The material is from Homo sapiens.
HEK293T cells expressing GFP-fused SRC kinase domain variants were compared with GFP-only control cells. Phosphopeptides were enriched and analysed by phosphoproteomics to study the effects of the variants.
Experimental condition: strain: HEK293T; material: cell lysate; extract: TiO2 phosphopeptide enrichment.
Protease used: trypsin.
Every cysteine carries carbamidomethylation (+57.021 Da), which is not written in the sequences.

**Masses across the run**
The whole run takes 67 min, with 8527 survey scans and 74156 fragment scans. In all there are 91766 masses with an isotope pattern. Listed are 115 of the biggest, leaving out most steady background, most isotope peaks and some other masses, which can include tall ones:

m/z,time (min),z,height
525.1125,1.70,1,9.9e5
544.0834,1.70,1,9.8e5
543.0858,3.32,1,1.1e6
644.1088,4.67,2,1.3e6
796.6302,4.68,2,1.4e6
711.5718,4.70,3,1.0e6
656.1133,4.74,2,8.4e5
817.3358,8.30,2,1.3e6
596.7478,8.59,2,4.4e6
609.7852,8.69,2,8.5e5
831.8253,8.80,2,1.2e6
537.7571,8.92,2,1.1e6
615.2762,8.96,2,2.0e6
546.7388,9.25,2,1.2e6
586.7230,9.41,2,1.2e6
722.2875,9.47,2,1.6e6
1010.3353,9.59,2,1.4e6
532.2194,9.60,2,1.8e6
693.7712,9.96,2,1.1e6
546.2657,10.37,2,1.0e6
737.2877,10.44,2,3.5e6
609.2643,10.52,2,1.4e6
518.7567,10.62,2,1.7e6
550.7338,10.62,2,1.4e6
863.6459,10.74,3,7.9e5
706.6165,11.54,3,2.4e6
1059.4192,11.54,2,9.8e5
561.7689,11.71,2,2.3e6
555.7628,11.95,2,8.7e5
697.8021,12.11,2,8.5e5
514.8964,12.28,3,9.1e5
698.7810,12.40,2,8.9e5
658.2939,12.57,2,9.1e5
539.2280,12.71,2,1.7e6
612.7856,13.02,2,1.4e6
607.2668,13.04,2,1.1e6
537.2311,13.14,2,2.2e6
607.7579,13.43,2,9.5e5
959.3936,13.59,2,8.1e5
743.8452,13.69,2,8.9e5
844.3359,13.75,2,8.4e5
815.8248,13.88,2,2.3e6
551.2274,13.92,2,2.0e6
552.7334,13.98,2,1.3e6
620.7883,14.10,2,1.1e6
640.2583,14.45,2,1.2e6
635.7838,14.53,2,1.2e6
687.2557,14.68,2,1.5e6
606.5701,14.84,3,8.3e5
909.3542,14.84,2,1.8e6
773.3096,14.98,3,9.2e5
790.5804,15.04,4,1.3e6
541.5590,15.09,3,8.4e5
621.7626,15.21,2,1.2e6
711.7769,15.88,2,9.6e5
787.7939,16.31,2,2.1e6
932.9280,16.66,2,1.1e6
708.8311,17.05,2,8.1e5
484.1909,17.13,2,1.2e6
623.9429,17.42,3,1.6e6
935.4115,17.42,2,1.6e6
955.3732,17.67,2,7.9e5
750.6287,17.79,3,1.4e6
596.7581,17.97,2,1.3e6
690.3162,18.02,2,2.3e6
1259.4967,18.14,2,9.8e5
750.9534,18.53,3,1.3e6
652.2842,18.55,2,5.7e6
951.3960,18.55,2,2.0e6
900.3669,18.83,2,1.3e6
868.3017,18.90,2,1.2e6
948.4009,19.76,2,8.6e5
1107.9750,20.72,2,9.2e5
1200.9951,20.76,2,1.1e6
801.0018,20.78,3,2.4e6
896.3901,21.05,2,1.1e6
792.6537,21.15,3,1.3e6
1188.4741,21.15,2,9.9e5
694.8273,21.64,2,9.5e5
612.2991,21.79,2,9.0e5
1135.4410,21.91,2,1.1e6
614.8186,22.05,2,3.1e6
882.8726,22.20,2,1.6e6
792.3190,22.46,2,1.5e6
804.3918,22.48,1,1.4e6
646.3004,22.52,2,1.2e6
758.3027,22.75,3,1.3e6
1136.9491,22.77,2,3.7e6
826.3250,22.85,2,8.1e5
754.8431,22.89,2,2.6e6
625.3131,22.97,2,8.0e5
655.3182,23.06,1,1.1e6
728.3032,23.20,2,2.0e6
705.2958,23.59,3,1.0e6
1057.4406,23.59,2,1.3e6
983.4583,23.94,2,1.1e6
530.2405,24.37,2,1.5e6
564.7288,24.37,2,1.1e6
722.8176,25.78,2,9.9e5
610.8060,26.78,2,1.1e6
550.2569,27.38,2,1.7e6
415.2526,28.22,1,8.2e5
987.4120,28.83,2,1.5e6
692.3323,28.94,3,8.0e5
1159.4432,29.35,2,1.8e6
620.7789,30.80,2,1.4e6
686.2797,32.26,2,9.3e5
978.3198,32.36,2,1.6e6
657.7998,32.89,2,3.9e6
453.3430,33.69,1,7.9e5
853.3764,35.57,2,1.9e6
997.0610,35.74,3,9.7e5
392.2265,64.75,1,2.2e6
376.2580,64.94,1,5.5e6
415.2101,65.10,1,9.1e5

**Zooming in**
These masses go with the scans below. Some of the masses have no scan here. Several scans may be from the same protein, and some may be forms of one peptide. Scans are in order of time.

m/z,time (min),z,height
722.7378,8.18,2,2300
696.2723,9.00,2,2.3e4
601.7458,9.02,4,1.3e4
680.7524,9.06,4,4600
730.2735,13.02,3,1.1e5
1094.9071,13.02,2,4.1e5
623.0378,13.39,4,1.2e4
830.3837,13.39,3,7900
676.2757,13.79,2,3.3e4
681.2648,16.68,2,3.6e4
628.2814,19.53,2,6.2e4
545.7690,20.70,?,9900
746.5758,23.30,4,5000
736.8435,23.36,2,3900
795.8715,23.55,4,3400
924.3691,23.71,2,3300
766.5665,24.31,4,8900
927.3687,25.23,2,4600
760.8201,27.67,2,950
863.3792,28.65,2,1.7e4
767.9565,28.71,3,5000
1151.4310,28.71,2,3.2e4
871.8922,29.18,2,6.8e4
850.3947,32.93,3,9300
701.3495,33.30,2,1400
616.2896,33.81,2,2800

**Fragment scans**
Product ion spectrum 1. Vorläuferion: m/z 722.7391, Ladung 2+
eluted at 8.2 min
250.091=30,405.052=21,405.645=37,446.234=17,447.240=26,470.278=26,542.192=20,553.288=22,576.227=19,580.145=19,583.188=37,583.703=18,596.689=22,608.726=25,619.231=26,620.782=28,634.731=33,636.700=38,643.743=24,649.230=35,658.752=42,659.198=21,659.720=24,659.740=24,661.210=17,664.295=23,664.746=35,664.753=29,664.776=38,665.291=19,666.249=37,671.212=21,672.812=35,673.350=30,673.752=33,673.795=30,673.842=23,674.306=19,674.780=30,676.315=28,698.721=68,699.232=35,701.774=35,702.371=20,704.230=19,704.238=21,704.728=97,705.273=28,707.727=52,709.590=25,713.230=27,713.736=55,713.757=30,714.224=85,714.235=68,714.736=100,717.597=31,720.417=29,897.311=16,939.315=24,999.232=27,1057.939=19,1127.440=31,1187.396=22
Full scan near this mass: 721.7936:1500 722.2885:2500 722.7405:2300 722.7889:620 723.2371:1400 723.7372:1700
Annotation: no assignments
Candidate: unidentified

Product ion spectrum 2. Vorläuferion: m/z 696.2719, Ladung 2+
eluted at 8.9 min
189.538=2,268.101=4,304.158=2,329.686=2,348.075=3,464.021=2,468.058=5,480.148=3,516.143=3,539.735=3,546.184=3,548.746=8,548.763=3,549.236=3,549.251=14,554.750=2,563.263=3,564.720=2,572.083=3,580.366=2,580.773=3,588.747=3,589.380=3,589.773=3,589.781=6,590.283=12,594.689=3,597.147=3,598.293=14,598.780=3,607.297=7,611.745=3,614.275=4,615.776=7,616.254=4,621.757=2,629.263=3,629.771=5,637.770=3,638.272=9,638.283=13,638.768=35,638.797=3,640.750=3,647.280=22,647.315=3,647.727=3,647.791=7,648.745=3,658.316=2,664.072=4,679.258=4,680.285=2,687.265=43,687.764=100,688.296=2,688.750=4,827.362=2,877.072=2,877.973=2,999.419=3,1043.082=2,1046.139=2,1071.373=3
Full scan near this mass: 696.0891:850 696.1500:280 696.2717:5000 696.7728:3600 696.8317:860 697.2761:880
Annotation:
687.764	precursor-NH3++
687.265	precursor-H2O++
647.280	precursor-H3PO4++
548.746	y9++
1071.373	b9-NH3
539.735	y9-H2O++
999.419	y8
480.148	b4
329.686	y5++
304.158	y2
Candidate: QS[Phospho]PSSS[Phospho]PTRER [60%]; else QS[Phospho]PSS[Phospho]SPTRER [25%]; else QS[Phospho]PSSSPT[Phospho]RER [5%]
Source protein: Choline-phosphate cytidylyltransferase A (PCYT1A, P49585)

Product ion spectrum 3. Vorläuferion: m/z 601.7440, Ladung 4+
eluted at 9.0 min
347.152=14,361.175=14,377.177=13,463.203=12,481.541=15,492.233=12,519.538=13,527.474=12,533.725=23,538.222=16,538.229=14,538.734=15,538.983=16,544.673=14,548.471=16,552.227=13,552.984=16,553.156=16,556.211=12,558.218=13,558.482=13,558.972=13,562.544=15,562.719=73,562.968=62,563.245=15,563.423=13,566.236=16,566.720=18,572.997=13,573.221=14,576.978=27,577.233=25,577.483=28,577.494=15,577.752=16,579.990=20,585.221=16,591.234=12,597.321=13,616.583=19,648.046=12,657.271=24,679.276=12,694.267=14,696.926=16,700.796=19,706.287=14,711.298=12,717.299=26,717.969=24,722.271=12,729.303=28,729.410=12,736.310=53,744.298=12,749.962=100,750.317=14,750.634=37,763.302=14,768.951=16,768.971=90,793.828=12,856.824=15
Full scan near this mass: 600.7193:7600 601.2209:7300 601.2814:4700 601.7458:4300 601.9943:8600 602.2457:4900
Annotation:
749.962	y21+++
768.971	y22+++
562.719	y21++++
562.968	y21++++ M+1
729.303	y14-H3PO4++
577.483	y22++++ M+2
576.978	y22++++
577.233	y22++++ M+1
657.271	y12-H3PO4++
700.796	y13-H3PO4++
566.236	b17+++
377.177	y3
463.203	PGNHG internal
793.828	y15-H3PO4++
Candidate: VGPGNHGTEGSGGERHS[Phospho]DTDSDR [35%]; else VGPGNHGTEGSGGERHSDT[Phospho]DSDR [35%]; else VGPGNHGTEGS[Phospho]GGERHSDTDSDR [15%]; else another sequence or form [15%]
Source protein: Translocation protein SEC62 (SEC62, Q99442)

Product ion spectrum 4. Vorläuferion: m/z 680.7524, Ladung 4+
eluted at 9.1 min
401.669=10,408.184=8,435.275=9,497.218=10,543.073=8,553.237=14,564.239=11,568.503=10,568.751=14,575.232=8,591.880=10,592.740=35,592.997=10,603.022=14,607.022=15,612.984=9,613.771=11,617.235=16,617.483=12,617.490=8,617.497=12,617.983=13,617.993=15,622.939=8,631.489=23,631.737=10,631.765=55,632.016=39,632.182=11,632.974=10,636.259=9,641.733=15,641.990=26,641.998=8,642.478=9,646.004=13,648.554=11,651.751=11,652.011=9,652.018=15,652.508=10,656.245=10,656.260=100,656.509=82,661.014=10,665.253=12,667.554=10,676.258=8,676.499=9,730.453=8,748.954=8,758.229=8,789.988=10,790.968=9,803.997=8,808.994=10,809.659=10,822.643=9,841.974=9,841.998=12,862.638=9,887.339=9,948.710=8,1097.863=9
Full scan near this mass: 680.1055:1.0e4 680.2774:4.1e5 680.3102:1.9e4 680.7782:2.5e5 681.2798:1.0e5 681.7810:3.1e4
Annotation: no assignments
Candidate: none found

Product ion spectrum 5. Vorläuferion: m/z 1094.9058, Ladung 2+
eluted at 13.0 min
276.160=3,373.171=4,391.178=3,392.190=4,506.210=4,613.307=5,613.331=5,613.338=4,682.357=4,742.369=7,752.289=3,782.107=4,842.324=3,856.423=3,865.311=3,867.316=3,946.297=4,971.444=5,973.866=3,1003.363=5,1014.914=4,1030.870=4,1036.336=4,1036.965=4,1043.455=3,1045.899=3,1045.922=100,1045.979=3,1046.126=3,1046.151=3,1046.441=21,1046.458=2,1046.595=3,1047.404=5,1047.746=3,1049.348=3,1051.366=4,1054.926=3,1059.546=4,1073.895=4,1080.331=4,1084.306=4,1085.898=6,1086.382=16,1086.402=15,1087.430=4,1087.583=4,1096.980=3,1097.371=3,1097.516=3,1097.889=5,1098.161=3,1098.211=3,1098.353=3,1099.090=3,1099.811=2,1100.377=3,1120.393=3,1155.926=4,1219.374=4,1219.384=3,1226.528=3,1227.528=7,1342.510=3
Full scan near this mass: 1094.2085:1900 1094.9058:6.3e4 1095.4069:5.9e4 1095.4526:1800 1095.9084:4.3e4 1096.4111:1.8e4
Annotation:
1045.922	precursor-H3PO4++
1086.382	precursor-NH3++
742.369	b6
1085.898	precursor-H2O++
971.444	b8
613.331	b5
373.171	y3-H2O
506.210	y4
1049.348	y9-H3PO4
865.311	y7
276.160	y2
391.178	y3
856.423	b7
1120.393	y10-H3PO4
1226.528	b11-H3PO4
Candidate: LVREDENDAS[Phospho]DDEDDDEK [99%]
Source protein: PAX3- and PAX7-binding protein 1 (PAXBP1, Q9Y5B6)

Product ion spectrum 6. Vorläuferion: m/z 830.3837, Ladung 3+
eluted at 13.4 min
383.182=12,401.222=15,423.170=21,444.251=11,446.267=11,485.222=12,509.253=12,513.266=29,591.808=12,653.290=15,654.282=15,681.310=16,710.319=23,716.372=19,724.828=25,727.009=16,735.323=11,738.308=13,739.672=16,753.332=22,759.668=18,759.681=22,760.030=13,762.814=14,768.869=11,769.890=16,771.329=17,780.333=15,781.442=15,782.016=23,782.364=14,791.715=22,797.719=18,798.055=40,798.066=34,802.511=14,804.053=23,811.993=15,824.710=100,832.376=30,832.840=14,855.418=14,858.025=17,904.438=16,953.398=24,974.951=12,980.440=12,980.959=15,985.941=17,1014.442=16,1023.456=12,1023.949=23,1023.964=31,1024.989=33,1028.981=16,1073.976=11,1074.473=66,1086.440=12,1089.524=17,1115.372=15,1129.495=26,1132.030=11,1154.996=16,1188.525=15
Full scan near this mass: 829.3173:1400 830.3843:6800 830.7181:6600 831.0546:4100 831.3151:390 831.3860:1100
Annotation:
824.710	precursor-NH3+++
798.055	precursor-H3PO4+++ M+1
1024.989	y20-H3PO4++
513.266	b5-H2O
1129.495	y21-NH3++
724.828	y13++
953.398	y9
1023.949	y19++ M+1
716.372	b7
797.719	precursor-H3PO4+++
904.438	b9
1014.442	y19-H2O++
1188.525	y22++
855.418	y9-H3PO4
1023.456	y19++
446.267	y4
1073.976	y20++
444.251	b4
768.869	b14++
Candidate: LTQTSGQSTHTHKEPAS[Phospho]GDEGIK [90%]
Source protein: Proliferation marker protein Ki-67 (MKI67, P46013)

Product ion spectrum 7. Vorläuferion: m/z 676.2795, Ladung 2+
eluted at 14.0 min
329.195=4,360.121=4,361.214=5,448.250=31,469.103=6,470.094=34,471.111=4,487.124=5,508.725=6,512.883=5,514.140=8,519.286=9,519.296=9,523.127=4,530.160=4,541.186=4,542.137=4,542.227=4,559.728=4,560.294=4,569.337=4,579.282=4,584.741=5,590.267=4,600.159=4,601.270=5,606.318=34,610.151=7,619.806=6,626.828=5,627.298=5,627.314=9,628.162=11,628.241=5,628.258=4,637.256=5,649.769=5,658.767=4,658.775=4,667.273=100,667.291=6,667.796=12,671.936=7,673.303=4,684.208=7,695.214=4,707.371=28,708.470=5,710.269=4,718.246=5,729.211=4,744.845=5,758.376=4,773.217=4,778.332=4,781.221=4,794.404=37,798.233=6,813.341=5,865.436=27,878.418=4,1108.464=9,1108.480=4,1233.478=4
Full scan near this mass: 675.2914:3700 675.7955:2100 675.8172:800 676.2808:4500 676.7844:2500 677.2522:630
Annotation:
667.273	precursor-H2O++
794.404	y8
606.318	y6
470.094	b3-NH3
448.250	y4
707.371	y7
865.436	y9
628.162	b5-NH3
519.286	y5
1108.464	y10
469.103	b3-H2O
487.124	b3
361.214	y3
627.298	precursor-H3PO4++
729.211	b6-NH3
Candidate: QDY[Phospho]ASTSASVSR [99%]
Source protein: SLAIN motif-containing protein 1 (SLAIN1, Q8ND83)

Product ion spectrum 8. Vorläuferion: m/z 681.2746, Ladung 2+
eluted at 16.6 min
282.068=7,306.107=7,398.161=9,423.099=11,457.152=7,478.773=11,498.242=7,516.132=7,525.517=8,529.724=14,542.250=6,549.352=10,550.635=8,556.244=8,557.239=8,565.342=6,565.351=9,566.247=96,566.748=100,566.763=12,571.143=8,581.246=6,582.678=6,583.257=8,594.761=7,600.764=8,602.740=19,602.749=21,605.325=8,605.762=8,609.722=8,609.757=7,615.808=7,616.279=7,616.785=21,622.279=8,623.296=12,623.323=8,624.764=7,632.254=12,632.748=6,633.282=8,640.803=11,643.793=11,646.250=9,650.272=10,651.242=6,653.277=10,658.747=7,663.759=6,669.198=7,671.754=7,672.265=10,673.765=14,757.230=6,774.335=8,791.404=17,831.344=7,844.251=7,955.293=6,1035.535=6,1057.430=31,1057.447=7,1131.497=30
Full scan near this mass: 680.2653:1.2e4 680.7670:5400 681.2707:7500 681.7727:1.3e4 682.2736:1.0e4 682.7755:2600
Annotation:
566.748	y8++ M+1
566.247	y8++
791.404	y6
672.265	precursor-H2O++
605.325	y5
571.143	b4
557.239	y8-H2O++
844.251	b6
757.230	b5
955.293	b7-H2O
Candidate: DDPY[Phospho]WSENKK [90%]
Source protein: SAFB-like transcription modulator (SLTM, Q9NWH9)

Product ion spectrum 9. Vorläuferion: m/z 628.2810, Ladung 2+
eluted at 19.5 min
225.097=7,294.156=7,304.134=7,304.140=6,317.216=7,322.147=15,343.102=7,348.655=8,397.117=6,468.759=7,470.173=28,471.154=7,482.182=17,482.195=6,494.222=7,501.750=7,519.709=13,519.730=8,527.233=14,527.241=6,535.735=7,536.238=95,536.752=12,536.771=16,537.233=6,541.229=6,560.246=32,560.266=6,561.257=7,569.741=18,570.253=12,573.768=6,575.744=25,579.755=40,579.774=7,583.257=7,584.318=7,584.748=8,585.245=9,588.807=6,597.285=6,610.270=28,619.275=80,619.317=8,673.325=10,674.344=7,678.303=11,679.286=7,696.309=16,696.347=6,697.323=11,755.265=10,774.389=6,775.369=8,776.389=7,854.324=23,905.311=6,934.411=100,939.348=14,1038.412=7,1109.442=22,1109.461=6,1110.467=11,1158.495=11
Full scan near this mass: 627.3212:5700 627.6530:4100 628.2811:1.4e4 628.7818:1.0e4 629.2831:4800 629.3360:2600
Annotation:
934.411	y7
536.238	y8++
619.275	precursor-H2O++
579.755	y9++
560.246	y4
470.173	b7++
1109.442	b9
482.182	b4
696.309	b6
322.147	b3
939.348	b7
527.233	y8-H2O++
519.709	b8++
1158.495	y9
678.303	b6-H2O
673.325	y5
348.655	b6++
1038.412	b8
225.097	SH internal
294.156	a3
317.216	y3
343.102	Y[Phospho]V internal
774.389	y6
304.140	b3-H2O
Candidate: PSHCTIY[Phospho]VAK [99%]
Source protein: Leucine--tRNA ligase, cytoplasmic (LARS1, Q9P2J5)

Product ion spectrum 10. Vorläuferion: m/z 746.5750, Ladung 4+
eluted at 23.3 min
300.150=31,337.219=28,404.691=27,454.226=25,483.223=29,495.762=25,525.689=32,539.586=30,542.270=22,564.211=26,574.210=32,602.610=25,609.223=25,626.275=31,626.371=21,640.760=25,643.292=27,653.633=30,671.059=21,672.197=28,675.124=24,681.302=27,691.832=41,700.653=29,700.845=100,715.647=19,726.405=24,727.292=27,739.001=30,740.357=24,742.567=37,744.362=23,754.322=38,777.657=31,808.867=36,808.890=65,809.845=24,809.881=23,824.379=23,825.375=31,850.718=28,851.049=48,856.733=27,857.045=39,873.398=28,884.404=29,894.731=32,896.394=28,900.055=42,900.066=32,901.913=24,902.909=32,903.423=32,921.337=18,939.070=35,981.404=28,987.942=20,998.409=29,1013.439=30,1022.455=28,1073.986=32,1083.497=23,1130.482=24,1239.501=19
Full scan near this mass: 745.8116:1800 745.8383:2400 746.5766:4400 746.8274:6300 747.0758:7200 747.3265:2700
Annotation:
700.845	y13++
691.832	y13-H2O++
808.867	y15++
300.150	b3
539.586	y15+++
873.398	y16++
454.226	b5
495.762	y9++
1130.482	b24-H3PO4++
901.913	y17++
744.362	y14++
1083.497	b12-H3PO4
Candidate: VAEPGAEATS[Phospho]STGEESGSEHPPAVPMHNK [35%]; else VAEPGAEAT[Phospho]SSTGEESGSEHPPAVPMHNK [25%]; else VAEPGAEATSS[Phospho]TGEESGSEHPPAVPMHNK [20%]; else another sequence or form [20%]
Source protein: Ribosomal RNA processing protein 1 homolog B (RRP1B, Q14684)

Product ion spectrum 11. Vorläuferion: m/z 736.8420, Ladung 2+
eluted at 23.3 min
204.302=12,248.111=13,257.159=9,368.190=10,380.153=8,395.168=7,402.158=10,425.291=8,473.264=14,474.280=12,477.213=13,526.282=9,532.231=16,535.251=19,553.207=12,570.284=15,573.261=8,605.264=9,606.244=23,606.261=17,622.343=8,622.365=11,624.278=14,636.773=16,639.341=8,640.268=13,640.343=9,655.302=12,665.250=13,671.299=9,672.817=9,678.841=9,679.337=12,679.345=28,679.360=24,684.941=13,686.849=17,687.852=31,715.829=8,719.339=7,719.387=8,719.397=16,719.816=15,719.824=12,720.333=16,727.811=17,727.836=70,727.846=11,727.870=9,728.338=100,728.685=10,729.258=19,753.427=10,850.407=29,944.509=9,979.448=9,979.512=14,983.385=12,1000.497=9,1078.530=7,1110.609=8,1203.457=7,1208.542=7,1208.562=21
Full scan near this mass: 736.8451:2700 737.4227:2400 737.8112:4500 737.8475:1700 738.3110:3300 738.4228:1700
Annotation:
728.338	precursor-NH3++
727.836	precursor-H2O++
687.852	precursor-H3PO4++
850.407	y7
606.244	b5-NH3
473.264	y4
248.111	b2-H2O
477.213	b4-NH3
640.268	y5
983.385	b8-NH3
979.448	y8
257.159	y2-H2O
605.264	b5-H2O
672.817	y11++
639.341	y6-H3PO4
395.168	b3
1078.530	y9
719.339	b6-NH3
Candidate: QHEVEIPS[Phospho]PTQK [98%]
Source protein: 3',5'-cyclic-AMP phosphodiesterase 4D (PDE4D, Q08499)

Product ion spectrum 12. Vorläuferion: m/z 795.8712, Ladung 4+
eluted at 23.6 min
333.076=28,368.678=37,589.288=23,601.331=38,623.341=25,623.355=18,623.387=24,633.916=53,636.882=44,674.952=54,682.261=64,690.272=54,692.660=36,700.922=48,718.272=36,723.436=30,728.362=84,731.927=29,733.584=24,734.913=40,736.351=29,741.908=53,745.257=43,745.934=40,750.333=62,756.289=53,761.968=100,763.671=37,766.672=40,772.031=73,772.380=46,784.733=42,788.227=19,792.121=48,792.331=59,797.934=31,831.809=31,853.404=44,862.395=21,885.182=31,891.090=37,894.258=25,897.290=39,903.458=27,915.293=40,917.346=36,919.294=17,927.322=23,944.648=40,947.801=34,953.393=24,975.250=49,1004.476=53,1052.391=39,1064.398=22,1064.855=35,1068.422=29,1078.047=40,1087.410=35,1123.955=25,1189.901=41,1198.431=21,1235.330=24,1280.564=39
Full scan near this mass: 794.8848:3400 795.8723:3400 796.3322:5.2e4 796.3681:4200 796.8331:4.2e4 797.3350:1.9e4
Annotation:
368.678	y6++
736.351	y6
589.288	y5
Candidate: FS[Phospho]NMKQWNVNWEIKMVTVEFADEVR [30%]; else FSNMKQWNVNWEIKMVT[Phospho]VEFADEVR [20%]; else SSSPAGET[Phospho]EGDREPQARPGEGTAPLPPPGQK [5%]; else another sequence or form [45%]
Source protein: Fermitin family homolog 2 (FERMT2, Q96AC1), if the peptide is right

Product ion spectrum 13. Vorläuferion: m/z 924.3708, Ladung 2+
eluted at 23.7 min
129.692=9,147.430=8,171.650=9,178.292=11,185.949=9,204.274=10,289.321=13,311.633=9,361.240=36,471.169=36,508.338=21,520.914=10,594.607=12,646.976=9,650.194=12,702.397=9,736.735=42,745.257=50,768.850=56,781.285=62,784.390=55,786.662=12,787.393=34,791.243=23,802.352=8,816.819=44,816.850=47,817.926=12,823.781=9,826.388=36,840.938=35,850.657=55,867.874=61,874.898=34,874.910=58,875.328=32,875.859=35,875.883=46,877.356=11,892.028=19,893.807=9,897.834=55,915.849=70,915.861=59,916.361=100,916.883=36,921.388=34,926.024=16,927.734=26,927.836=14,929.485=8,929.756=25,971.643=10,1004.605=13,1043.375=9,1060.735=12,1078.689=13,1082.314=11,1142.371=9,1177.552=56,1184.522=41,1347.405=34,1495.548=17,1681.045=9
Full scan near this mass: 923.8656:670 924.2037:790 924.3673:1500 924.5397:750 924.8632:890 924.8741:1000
Annotation:
915.849	precursor-NH3++
1177.552	y11-CH4SO
784.390	y6
816.819	y14++
1184.522	y10
361.240	y3
Candidate: SQHS[Phospho]SGNGNDFEM[Oxidation]ITK [70%]; else SQHSS[Phospho]GNGNDFEM[Oxidation]ITK [10%]; else S[Phospho]QHSSGNGNDFEM[Oxidation]ITK [10%]
Source protein: Translocation protein SEC62 (SEC62, Q99442)

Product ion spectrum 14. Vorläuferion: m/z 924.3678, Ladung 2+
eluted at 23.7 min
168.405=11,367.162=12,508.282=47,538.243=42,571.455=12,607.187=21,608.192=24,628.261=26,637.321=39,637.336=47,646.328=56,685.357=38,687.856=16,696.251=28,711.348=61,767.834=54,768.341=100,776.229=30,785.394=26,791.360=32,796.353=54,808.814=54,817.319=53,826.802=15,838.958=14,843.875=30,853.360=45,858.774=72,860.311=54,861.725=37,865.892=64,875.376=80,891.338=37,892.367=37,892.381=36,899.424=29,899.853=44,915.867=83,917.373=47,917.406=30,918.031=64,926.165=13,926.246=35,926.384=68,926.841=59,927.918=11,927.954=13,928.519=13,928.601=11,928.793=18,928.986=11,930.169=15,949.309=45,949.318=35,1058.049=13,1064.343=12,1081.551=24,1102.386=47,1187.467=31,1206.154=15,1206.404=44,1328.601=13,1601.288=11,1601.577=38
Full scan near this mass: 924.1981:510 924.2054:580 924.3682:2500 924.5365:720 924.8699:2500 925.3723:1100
Annotation:
915.867	precursor-NH3++
875.376	precursor-H3PO4++
767.834	y14-H3PO4++
508.282	y4
637.321	y5
892.367	precursor-CH4SO++
949.318	b9
899.424	y7
607.187	b5
1328.601	y12
1064.343	b10
Candidate: SQHS[Phospho]SGNGNDFEM[Oxidation]ITK [70%]; else S[Phospho]QHSSGNGNDFEM[Oxidation]ITK [15%]; else another sequence or form [15%]
Source protein: Translocation protein SEC62 (SEC62, Q99442)

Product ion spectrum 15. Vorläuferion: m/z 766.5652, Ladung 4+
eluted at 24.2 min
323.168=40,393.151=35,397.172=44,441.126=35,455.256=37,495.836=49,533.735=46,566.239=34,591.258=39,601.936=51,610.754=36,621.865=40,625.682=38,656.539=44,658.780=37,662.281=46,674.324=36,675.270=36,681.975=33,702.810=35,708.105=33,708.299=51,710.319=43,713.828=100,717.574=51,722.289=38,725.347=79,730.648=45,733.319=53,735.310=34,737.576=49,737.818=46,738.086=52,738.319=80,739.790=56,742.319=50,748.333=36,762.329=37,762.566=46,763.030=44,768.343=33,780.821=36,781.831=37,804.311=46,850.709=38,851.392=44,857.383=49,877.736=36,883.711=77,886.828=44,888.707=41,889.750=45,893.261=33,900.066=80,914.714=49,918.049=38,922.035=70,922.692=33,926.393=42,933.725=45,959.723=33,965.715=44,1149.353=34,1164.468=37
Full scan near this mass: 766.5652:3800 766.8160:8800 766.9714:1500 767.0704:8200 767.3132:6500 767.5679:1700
Annotation:
725.347	b8
922.035	y26+++
566.239	y15+++
Candidate: VAEPGAEATSS[Phospho]TGEES[Phospho]GSEHPPAVPMHNK [10%]; else VAEPGAEATS[Phospho]STGEES[Phospho]GSEHPPAVPMHNK [10%]; else VAEPGAEATS[Phospho]S[Phospho]TGEESGSEHPPAVPMHNK [10%]; else another sequence or form [70%]
Source protein: Ribosomal RNA processing protein 1 homolog B (RRP1B, Q14684), if the peptide is right

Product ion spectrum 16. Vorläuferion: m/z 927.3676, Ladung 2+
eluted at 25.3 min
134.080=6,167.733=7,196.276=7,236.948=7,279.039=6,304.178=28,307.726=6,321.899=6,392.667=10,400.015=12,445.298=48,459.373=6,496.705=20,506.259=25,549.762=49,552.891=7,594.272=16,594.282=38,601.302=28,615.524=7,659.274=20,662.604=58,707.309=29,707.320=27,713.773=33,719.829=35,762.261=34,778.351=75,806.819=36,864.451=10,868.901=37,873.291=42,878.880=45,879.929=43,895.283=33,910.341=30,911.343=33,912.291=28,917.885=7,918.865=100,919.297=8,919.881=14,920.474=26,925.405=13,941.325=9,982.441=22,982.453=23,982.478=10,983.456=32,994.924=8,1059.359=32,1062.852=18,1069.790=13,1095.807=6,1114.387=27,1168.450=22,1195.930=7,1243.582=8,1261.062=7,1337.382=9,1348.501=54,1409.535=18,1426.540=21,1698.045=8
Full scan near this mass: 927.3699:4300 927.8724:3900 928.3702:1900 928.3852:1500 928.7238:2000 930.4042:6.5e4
Annotation:
918.865	precursor-NH3++
778.351	y7
1348.501	b13
713.773	y12++
1059.359	b10-NH3
707.309	y6
912.291	b9-NH3
982.441	y9
1426.540	y12
1409.535	y12-NH3
925.405	y8
Candidate: GNAGQSNY[Phospho]GFANSAMER [80%]; else GNAGQS[Phospho]NYGFANSAMER [10%]
Source protein: Fatty acid synthase (FASN, P49327)

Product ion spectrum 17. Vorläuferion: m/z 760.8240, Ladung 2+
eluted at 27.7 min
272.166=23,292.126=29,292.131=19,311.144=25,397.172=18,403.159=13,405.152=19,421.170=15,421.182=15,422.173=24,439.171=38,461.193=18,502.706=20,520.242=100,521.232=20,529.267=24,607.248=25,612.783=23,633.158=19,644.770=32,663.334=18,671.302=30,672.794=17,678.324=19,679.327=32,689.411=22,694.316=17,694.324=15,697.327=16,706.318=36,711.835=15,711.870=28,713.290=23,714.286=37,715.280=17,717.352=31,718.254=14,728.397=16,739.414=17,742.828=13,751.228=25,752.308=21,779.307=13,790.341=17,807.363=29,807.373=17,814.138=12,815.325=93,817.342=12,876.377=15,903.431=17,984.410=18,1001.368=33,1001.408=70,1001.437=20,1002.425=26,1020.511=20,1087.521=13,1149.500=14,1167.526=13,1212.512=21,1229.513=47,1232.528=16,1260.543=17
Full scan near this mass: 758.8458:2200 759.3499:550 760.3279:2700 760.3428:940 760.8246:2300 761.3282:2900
Annotation:
520.242	b4
815.325	y7
1001.408	y8
1229.513	y10
439.171	y3
714.286	y6
706.318	b5
717.352	y7-H3PO4
807.363	b6
529.267	y5-H3PO4
1212.512	y10-NH3
752.308	precursor-NH3++
292.131	b2
678.324	a5
790.341	b6-NH3
903.431	y8-H3PO4
421.170	b3
711.835	precursor-H3PO4++
876.377	b7-H2O
403.159	b3-H2O
Candidate: YQEVWTSSTS[Phospho]PR [85%]; else YQEVWTSS[Phospho]TSPR [5%]; else YQEVWTSST[Phospho]SPR [5%]
Source protein: Inactive tyrosine-protein kinase PEAK1 (PEAK1, Q9H792)

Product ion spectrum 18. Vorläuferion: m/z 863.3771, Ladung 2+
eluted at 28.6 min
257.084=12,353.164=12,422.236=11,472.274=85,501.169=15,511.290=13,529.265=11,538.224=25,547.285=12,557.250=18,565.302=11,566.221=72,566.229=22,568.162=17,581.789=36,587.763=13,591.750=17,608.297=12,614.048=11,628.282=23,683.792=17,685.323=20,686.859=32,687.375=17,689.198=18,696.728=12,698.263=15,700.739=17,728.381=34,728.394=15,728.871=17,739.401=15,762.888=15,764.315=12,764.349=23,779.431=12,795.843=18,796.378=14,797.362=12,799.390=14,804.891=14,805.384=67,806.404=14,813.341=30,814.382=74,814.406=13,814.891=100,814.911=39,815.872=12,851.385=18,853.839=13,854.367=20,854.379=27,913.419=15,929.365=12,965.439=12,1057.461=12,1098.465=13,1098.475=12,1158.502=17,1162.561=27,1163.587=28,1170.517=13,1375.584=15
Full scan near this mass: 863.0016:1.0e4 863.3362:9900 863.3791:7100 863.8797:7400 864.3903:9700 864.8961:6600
Annotation:
814.891	precursor-H3PO4++ M+1
472.274	y4
814.382	precursor-H3PO4++
813.341	y7
628.282	b7
854.367	precursor-H2O++
557.250	b6
913.419	b10
1098.475	y10
Candidate: HGGTGFAGIDSSS[Phospho]PEVK [45%]; else HGGTGFAGIDS[Phospho]SSPEVK [10%]; else HGGTGFAGIDSS[Phospho]SPEVK [5%]; else another sequence or form [40%]
Source protein: Poly(rC)-binding protein 1 (PCBP1, Q15365), if the peptide is right

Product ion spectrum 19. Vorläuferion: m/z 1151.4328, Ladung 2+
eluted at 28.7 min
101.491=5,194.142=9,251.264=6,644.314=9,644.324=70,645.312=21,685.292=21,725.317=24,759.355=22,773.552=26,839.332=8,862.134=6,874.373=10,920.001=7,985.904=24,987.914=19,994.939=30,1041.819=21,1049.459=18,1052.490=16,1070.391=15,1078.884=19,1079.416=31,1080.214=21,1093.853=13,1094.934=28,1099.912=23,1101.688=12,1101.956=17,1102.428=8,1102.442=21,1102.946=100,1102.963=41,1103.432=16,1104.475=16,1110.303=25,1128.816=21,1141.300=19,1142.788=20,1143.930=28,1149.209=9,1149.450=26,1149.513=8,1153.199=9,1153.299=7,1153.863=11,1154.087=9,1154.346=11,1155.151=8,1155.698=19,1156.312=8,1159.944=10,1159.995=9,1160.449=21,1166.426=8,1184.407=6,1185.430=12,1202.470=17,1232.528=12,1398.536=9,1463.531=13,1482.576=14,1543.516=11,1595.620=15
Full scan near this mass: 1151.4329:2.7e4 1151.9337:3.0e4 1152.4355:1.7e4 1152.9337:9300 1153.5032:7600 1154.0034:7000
Annotation:
644.324	y6
759.355	y7
1102.442	precursor-H3PO4++
1078.884	y18-NH3++
1463.531	y13
1543.516	b12
874.373	y8
1166.426	b9-H2O
839.332	b6
1184.407	b9
Candidate: KWS[Phospho]LEDDDDDEDDPAEAEK [90%]
Source protein: Probable ATP-dependent RNA helicase DDX46 (DDX46, Q7L014)

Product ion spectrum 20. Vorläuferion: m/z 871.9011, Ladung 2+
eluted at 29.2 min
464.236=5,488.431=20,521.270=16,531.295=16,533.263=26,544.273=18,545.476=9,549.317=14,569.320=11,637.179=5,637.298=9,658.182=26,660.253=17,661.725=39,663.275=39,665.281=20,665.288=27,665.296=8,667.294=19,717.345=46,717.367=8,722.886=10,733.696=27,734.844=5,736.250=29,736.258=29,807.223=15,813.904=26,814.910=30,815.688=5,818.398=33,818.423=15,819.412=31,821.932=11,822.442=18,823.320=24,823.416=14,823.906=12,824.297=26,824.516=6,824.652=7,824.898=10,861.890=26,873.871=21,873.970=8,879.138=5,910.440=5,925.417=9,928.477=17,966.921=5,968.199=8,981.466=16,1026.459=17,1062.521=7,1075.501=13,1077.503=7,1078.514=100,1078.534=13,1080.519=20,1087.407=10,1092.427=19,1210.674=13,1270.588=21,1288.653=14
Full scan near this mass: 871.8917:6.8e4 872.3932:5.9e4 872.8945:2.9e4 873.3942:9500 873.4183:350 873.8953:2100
Annotation:
1078.514	y10
717.345	y7
818.398	y8
665.288	b6
533.263	y5
1026.459	b9
928.477	b9-H3PO4
981.466	y9
1288.653	y12
925.417	b8
637.298	a6
Candidate: TVSS[Phospho]PIPYTPSPSSSR [60%]; else TVS[Phospho]SPIPYTPSPSSSR [15%]; else T[Phospho]VSSPIPYTPSPSSSR [10%]
Source protein: Coiled-coil domain-containing protein 6 (CCDC6, Q16204)

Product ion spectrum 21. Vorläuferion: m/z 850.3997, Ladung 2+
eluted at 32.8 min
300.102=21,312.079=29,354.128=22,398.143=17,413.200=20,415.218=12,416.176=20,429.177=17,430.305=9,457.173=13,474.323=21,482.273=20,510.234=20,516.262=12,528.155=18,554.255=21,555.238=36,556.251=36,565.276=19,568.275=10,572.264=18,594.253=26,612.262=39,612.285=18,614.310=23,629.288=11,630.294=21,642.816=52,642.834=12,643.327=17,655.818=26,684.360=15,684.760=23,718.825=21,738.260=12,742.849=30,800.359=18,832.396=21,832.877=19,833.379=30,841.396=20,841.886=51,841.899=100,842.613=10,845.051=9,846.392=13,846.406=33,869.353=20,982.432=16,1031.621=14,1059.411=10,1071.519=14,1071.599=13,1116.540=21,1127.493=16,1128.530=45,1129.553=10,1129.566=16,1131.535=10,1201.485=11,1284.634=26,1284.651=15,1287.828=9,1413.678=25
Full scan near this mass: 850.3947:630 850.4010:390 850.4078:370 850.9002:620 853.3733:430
Annotation:
642.816	y11++
841.886	precursor-NH3++
1128.530	y9
612.262	b7-NH3
555.238	b6-NH3
556.251	y9-NH3++
846.406	y6
1284.634	y11
1413.678	y12
614.310	y10++
474.323	y4
554.255	b6-H2O
841.396	precursor-H2O++
416.176	b4
572.264	b6
1071.519	y8
629.288	b7
Candidate: QTGEGVGPQEY[Phospho]TLLK [98%]
Source protein: Leucine--tRNA ligase, cytoplasmic (LARS1, Q9P2J5)

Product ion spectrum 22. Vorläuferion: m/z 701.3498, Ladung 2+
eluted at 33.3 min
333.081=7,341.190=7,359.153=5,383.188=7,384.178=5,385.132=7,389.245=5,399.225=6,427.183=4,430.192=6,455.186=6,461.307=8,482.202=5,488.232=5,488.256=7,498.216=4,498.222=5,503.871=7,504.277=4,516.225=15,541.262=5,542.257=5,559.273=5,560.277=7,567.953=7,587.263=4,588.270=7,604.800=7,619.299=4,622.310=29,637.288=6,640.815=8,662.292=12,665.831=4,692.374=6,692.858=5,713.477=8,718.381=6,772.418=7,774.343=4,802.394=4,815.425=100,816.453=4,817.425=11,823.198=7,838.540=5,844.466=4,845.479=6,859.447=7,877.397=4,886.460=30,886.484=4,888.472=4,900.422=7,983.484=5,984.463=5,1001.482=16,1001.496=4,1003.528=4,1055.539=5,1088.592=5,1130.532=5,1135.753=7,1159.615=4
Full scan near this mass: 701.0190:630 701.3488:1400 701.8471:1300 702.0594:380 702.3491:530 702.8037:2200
Annotation:
815.425	y7
886.460	y8
622.310	y11++
516.225	b5
383.188	b4-H2O
718.381	y6
984.463	y9-NH3
389.245	y3
488.232	a5
983.484	y9-H2O
1130.532	y10
559.273	a6
498.222	b5-H2O
619.299	y5
665.831	y12++
587.263	b6
1001.496	y9
427.183	PVDD internal
504.277	y4
Candidate: ASLEDAPVDDLTR [99%]
Source protein: Zinc finger CCCH-type antiviral protein 1 (ZC3HAV1, Q7Z2W4)

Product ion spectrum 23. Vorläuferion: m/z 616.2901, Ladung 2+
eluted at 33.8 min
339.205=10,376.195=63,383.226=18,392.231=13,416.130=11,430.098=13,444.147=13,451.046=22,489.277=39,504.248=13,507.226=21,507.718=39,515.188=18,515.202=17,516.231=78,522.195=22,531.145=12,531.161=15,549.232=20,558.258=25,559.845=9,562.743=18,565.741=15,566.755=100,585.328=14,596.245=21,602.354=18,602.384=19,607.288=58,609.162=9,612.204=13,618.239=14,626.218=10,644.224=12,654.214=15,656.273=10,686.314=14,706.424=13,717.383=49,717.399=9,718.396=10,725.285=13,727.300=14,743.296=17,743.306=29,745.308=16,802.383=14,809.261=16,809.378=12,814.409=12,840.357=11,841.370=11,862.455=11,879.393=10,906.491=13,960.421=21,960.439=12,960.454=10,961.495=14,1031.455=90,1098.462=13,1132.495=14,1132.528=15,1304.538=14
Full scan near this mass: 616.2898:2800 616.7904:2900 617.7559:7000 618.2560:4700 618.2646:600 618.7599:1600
Annotation:
566.755	y9++
1031.455	y8
516.231	y8++
376.195	y3
607.288	precursor-H2O++
717.383	y6
507.718	y8-NH3++
489.277	y4
743.306	b6
507.226	y8-H2O++
960.421	y7
602.354	y5
515.188	b4
1132.495	y9
585.328	y5-NH3
430.098	AY[Phospho]D internal
725.285	b6-H2O
612.204	b5-H2O
531.145	TAY[Phospho]D internal
Candidate: VTAY[Phospho]DLLSNR [99%]
Source protein: PMS1 protein homolog 1 (PMS1, P54277)

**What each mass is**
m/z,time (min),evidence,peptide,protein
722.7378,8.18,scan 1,unlabelled,-
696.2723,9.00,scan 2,QS[Phospho]PSSS[Phospho]PTRER (site uncertain),PCYT1A
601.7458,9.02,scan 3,VGPGNHGTEGSGGERHS[Phospho]DTDSDR (site uncertain),SEC62
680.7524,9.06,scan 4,unlabelled,-
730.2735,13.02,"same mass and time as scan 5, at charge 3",LVREDENDAS[Phospho]DDEDDDEK,PAXBP1
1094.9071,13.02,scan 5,LVREDENDAS[Phospho]DDEDDDEK,PAXBP1
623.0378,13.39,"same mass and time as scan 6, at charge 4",LTQTSGQSTHTHKEPAS[Phospho]GDEGIK,MKI67
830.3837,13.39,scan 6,LTQTSGQSTHTHKEPAS[Phospho]GDEGIK,MKI67
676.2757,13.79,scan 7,QDY[Phospho]ASTSASVSR,SLAIN1
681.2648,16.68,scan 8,DDPY[Phospho]WSENKK,SLTM
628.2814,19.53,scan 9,PSHCTIY[Phospho]VAK,LARS1
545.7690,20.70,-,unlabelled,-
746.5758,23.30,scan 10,VAEPGAEATS[Phospho]STGEESGSEHPPAVPMHNK (site uncertain),RRP1B
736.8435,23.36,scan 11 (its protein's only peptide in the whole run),QHEVEIPS[Phospho]PTQK,PDE4D (rests on one peptide)
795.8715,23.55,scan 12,FS[Phospho]NMKQWNVNWEIKMVTVEFADEVR (only a guess),"FERMT2, if the peptide is right"
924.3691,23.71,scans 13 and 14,SQHS[Phospho]SGNGNDFEM[Oxidation]ITK (site uncertain),SEC62
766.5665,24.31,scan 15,VAEPGAEATSS[Phospho]TGEES[Phospho]GSEHPPAVPMHNK (only a guess),"RRP1B, if the peptide is right"
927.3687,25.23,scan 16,GNAGQSNY[Phospho]GFANSAMER (site uncertain),FASN
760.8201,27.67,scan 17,YQEVWTSSTS[Phospho]PR (site uncertain),PEAK1
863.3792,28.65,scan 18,HGGTGFAGIDSSS[Phospho]PEVK (only a guess),"PCBP1, if the peptide is right"
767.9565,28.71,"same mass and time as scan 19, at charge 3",KWS[Phospho]LEDDDDDEDDPAEAEK,DDX46
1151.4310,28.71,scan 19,KWS[Phospho]LEDDDDDEDDPAEAEK,DDX46
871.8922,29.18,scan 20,TVSS[Phospho]PIPYTPSPSSSR (site uncertain),CCDC6
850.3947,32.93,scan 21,QTGEGVGPQEY[Phospho]TLLK,LARS1
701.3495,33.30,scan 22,ASLEDAPVDDLTR,ZC3HAV1
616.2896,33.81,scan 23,VTAY[Phospho]DLLSNR,PMS1

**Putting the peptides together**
- Scans 3, 13 and 14: 2 peptides of Translocation protein SEC62 (SEC62, Q99442). These scans cover residues 325-347 and 353-368 of its 399 residues.
- Scans 9 and 21: 2 peptides of Leucine--tRNA ligase, cytoplasmic (LARS1, Q9P2J5). These scans cover residues 254-268 and 933-942 of its 1176 residues.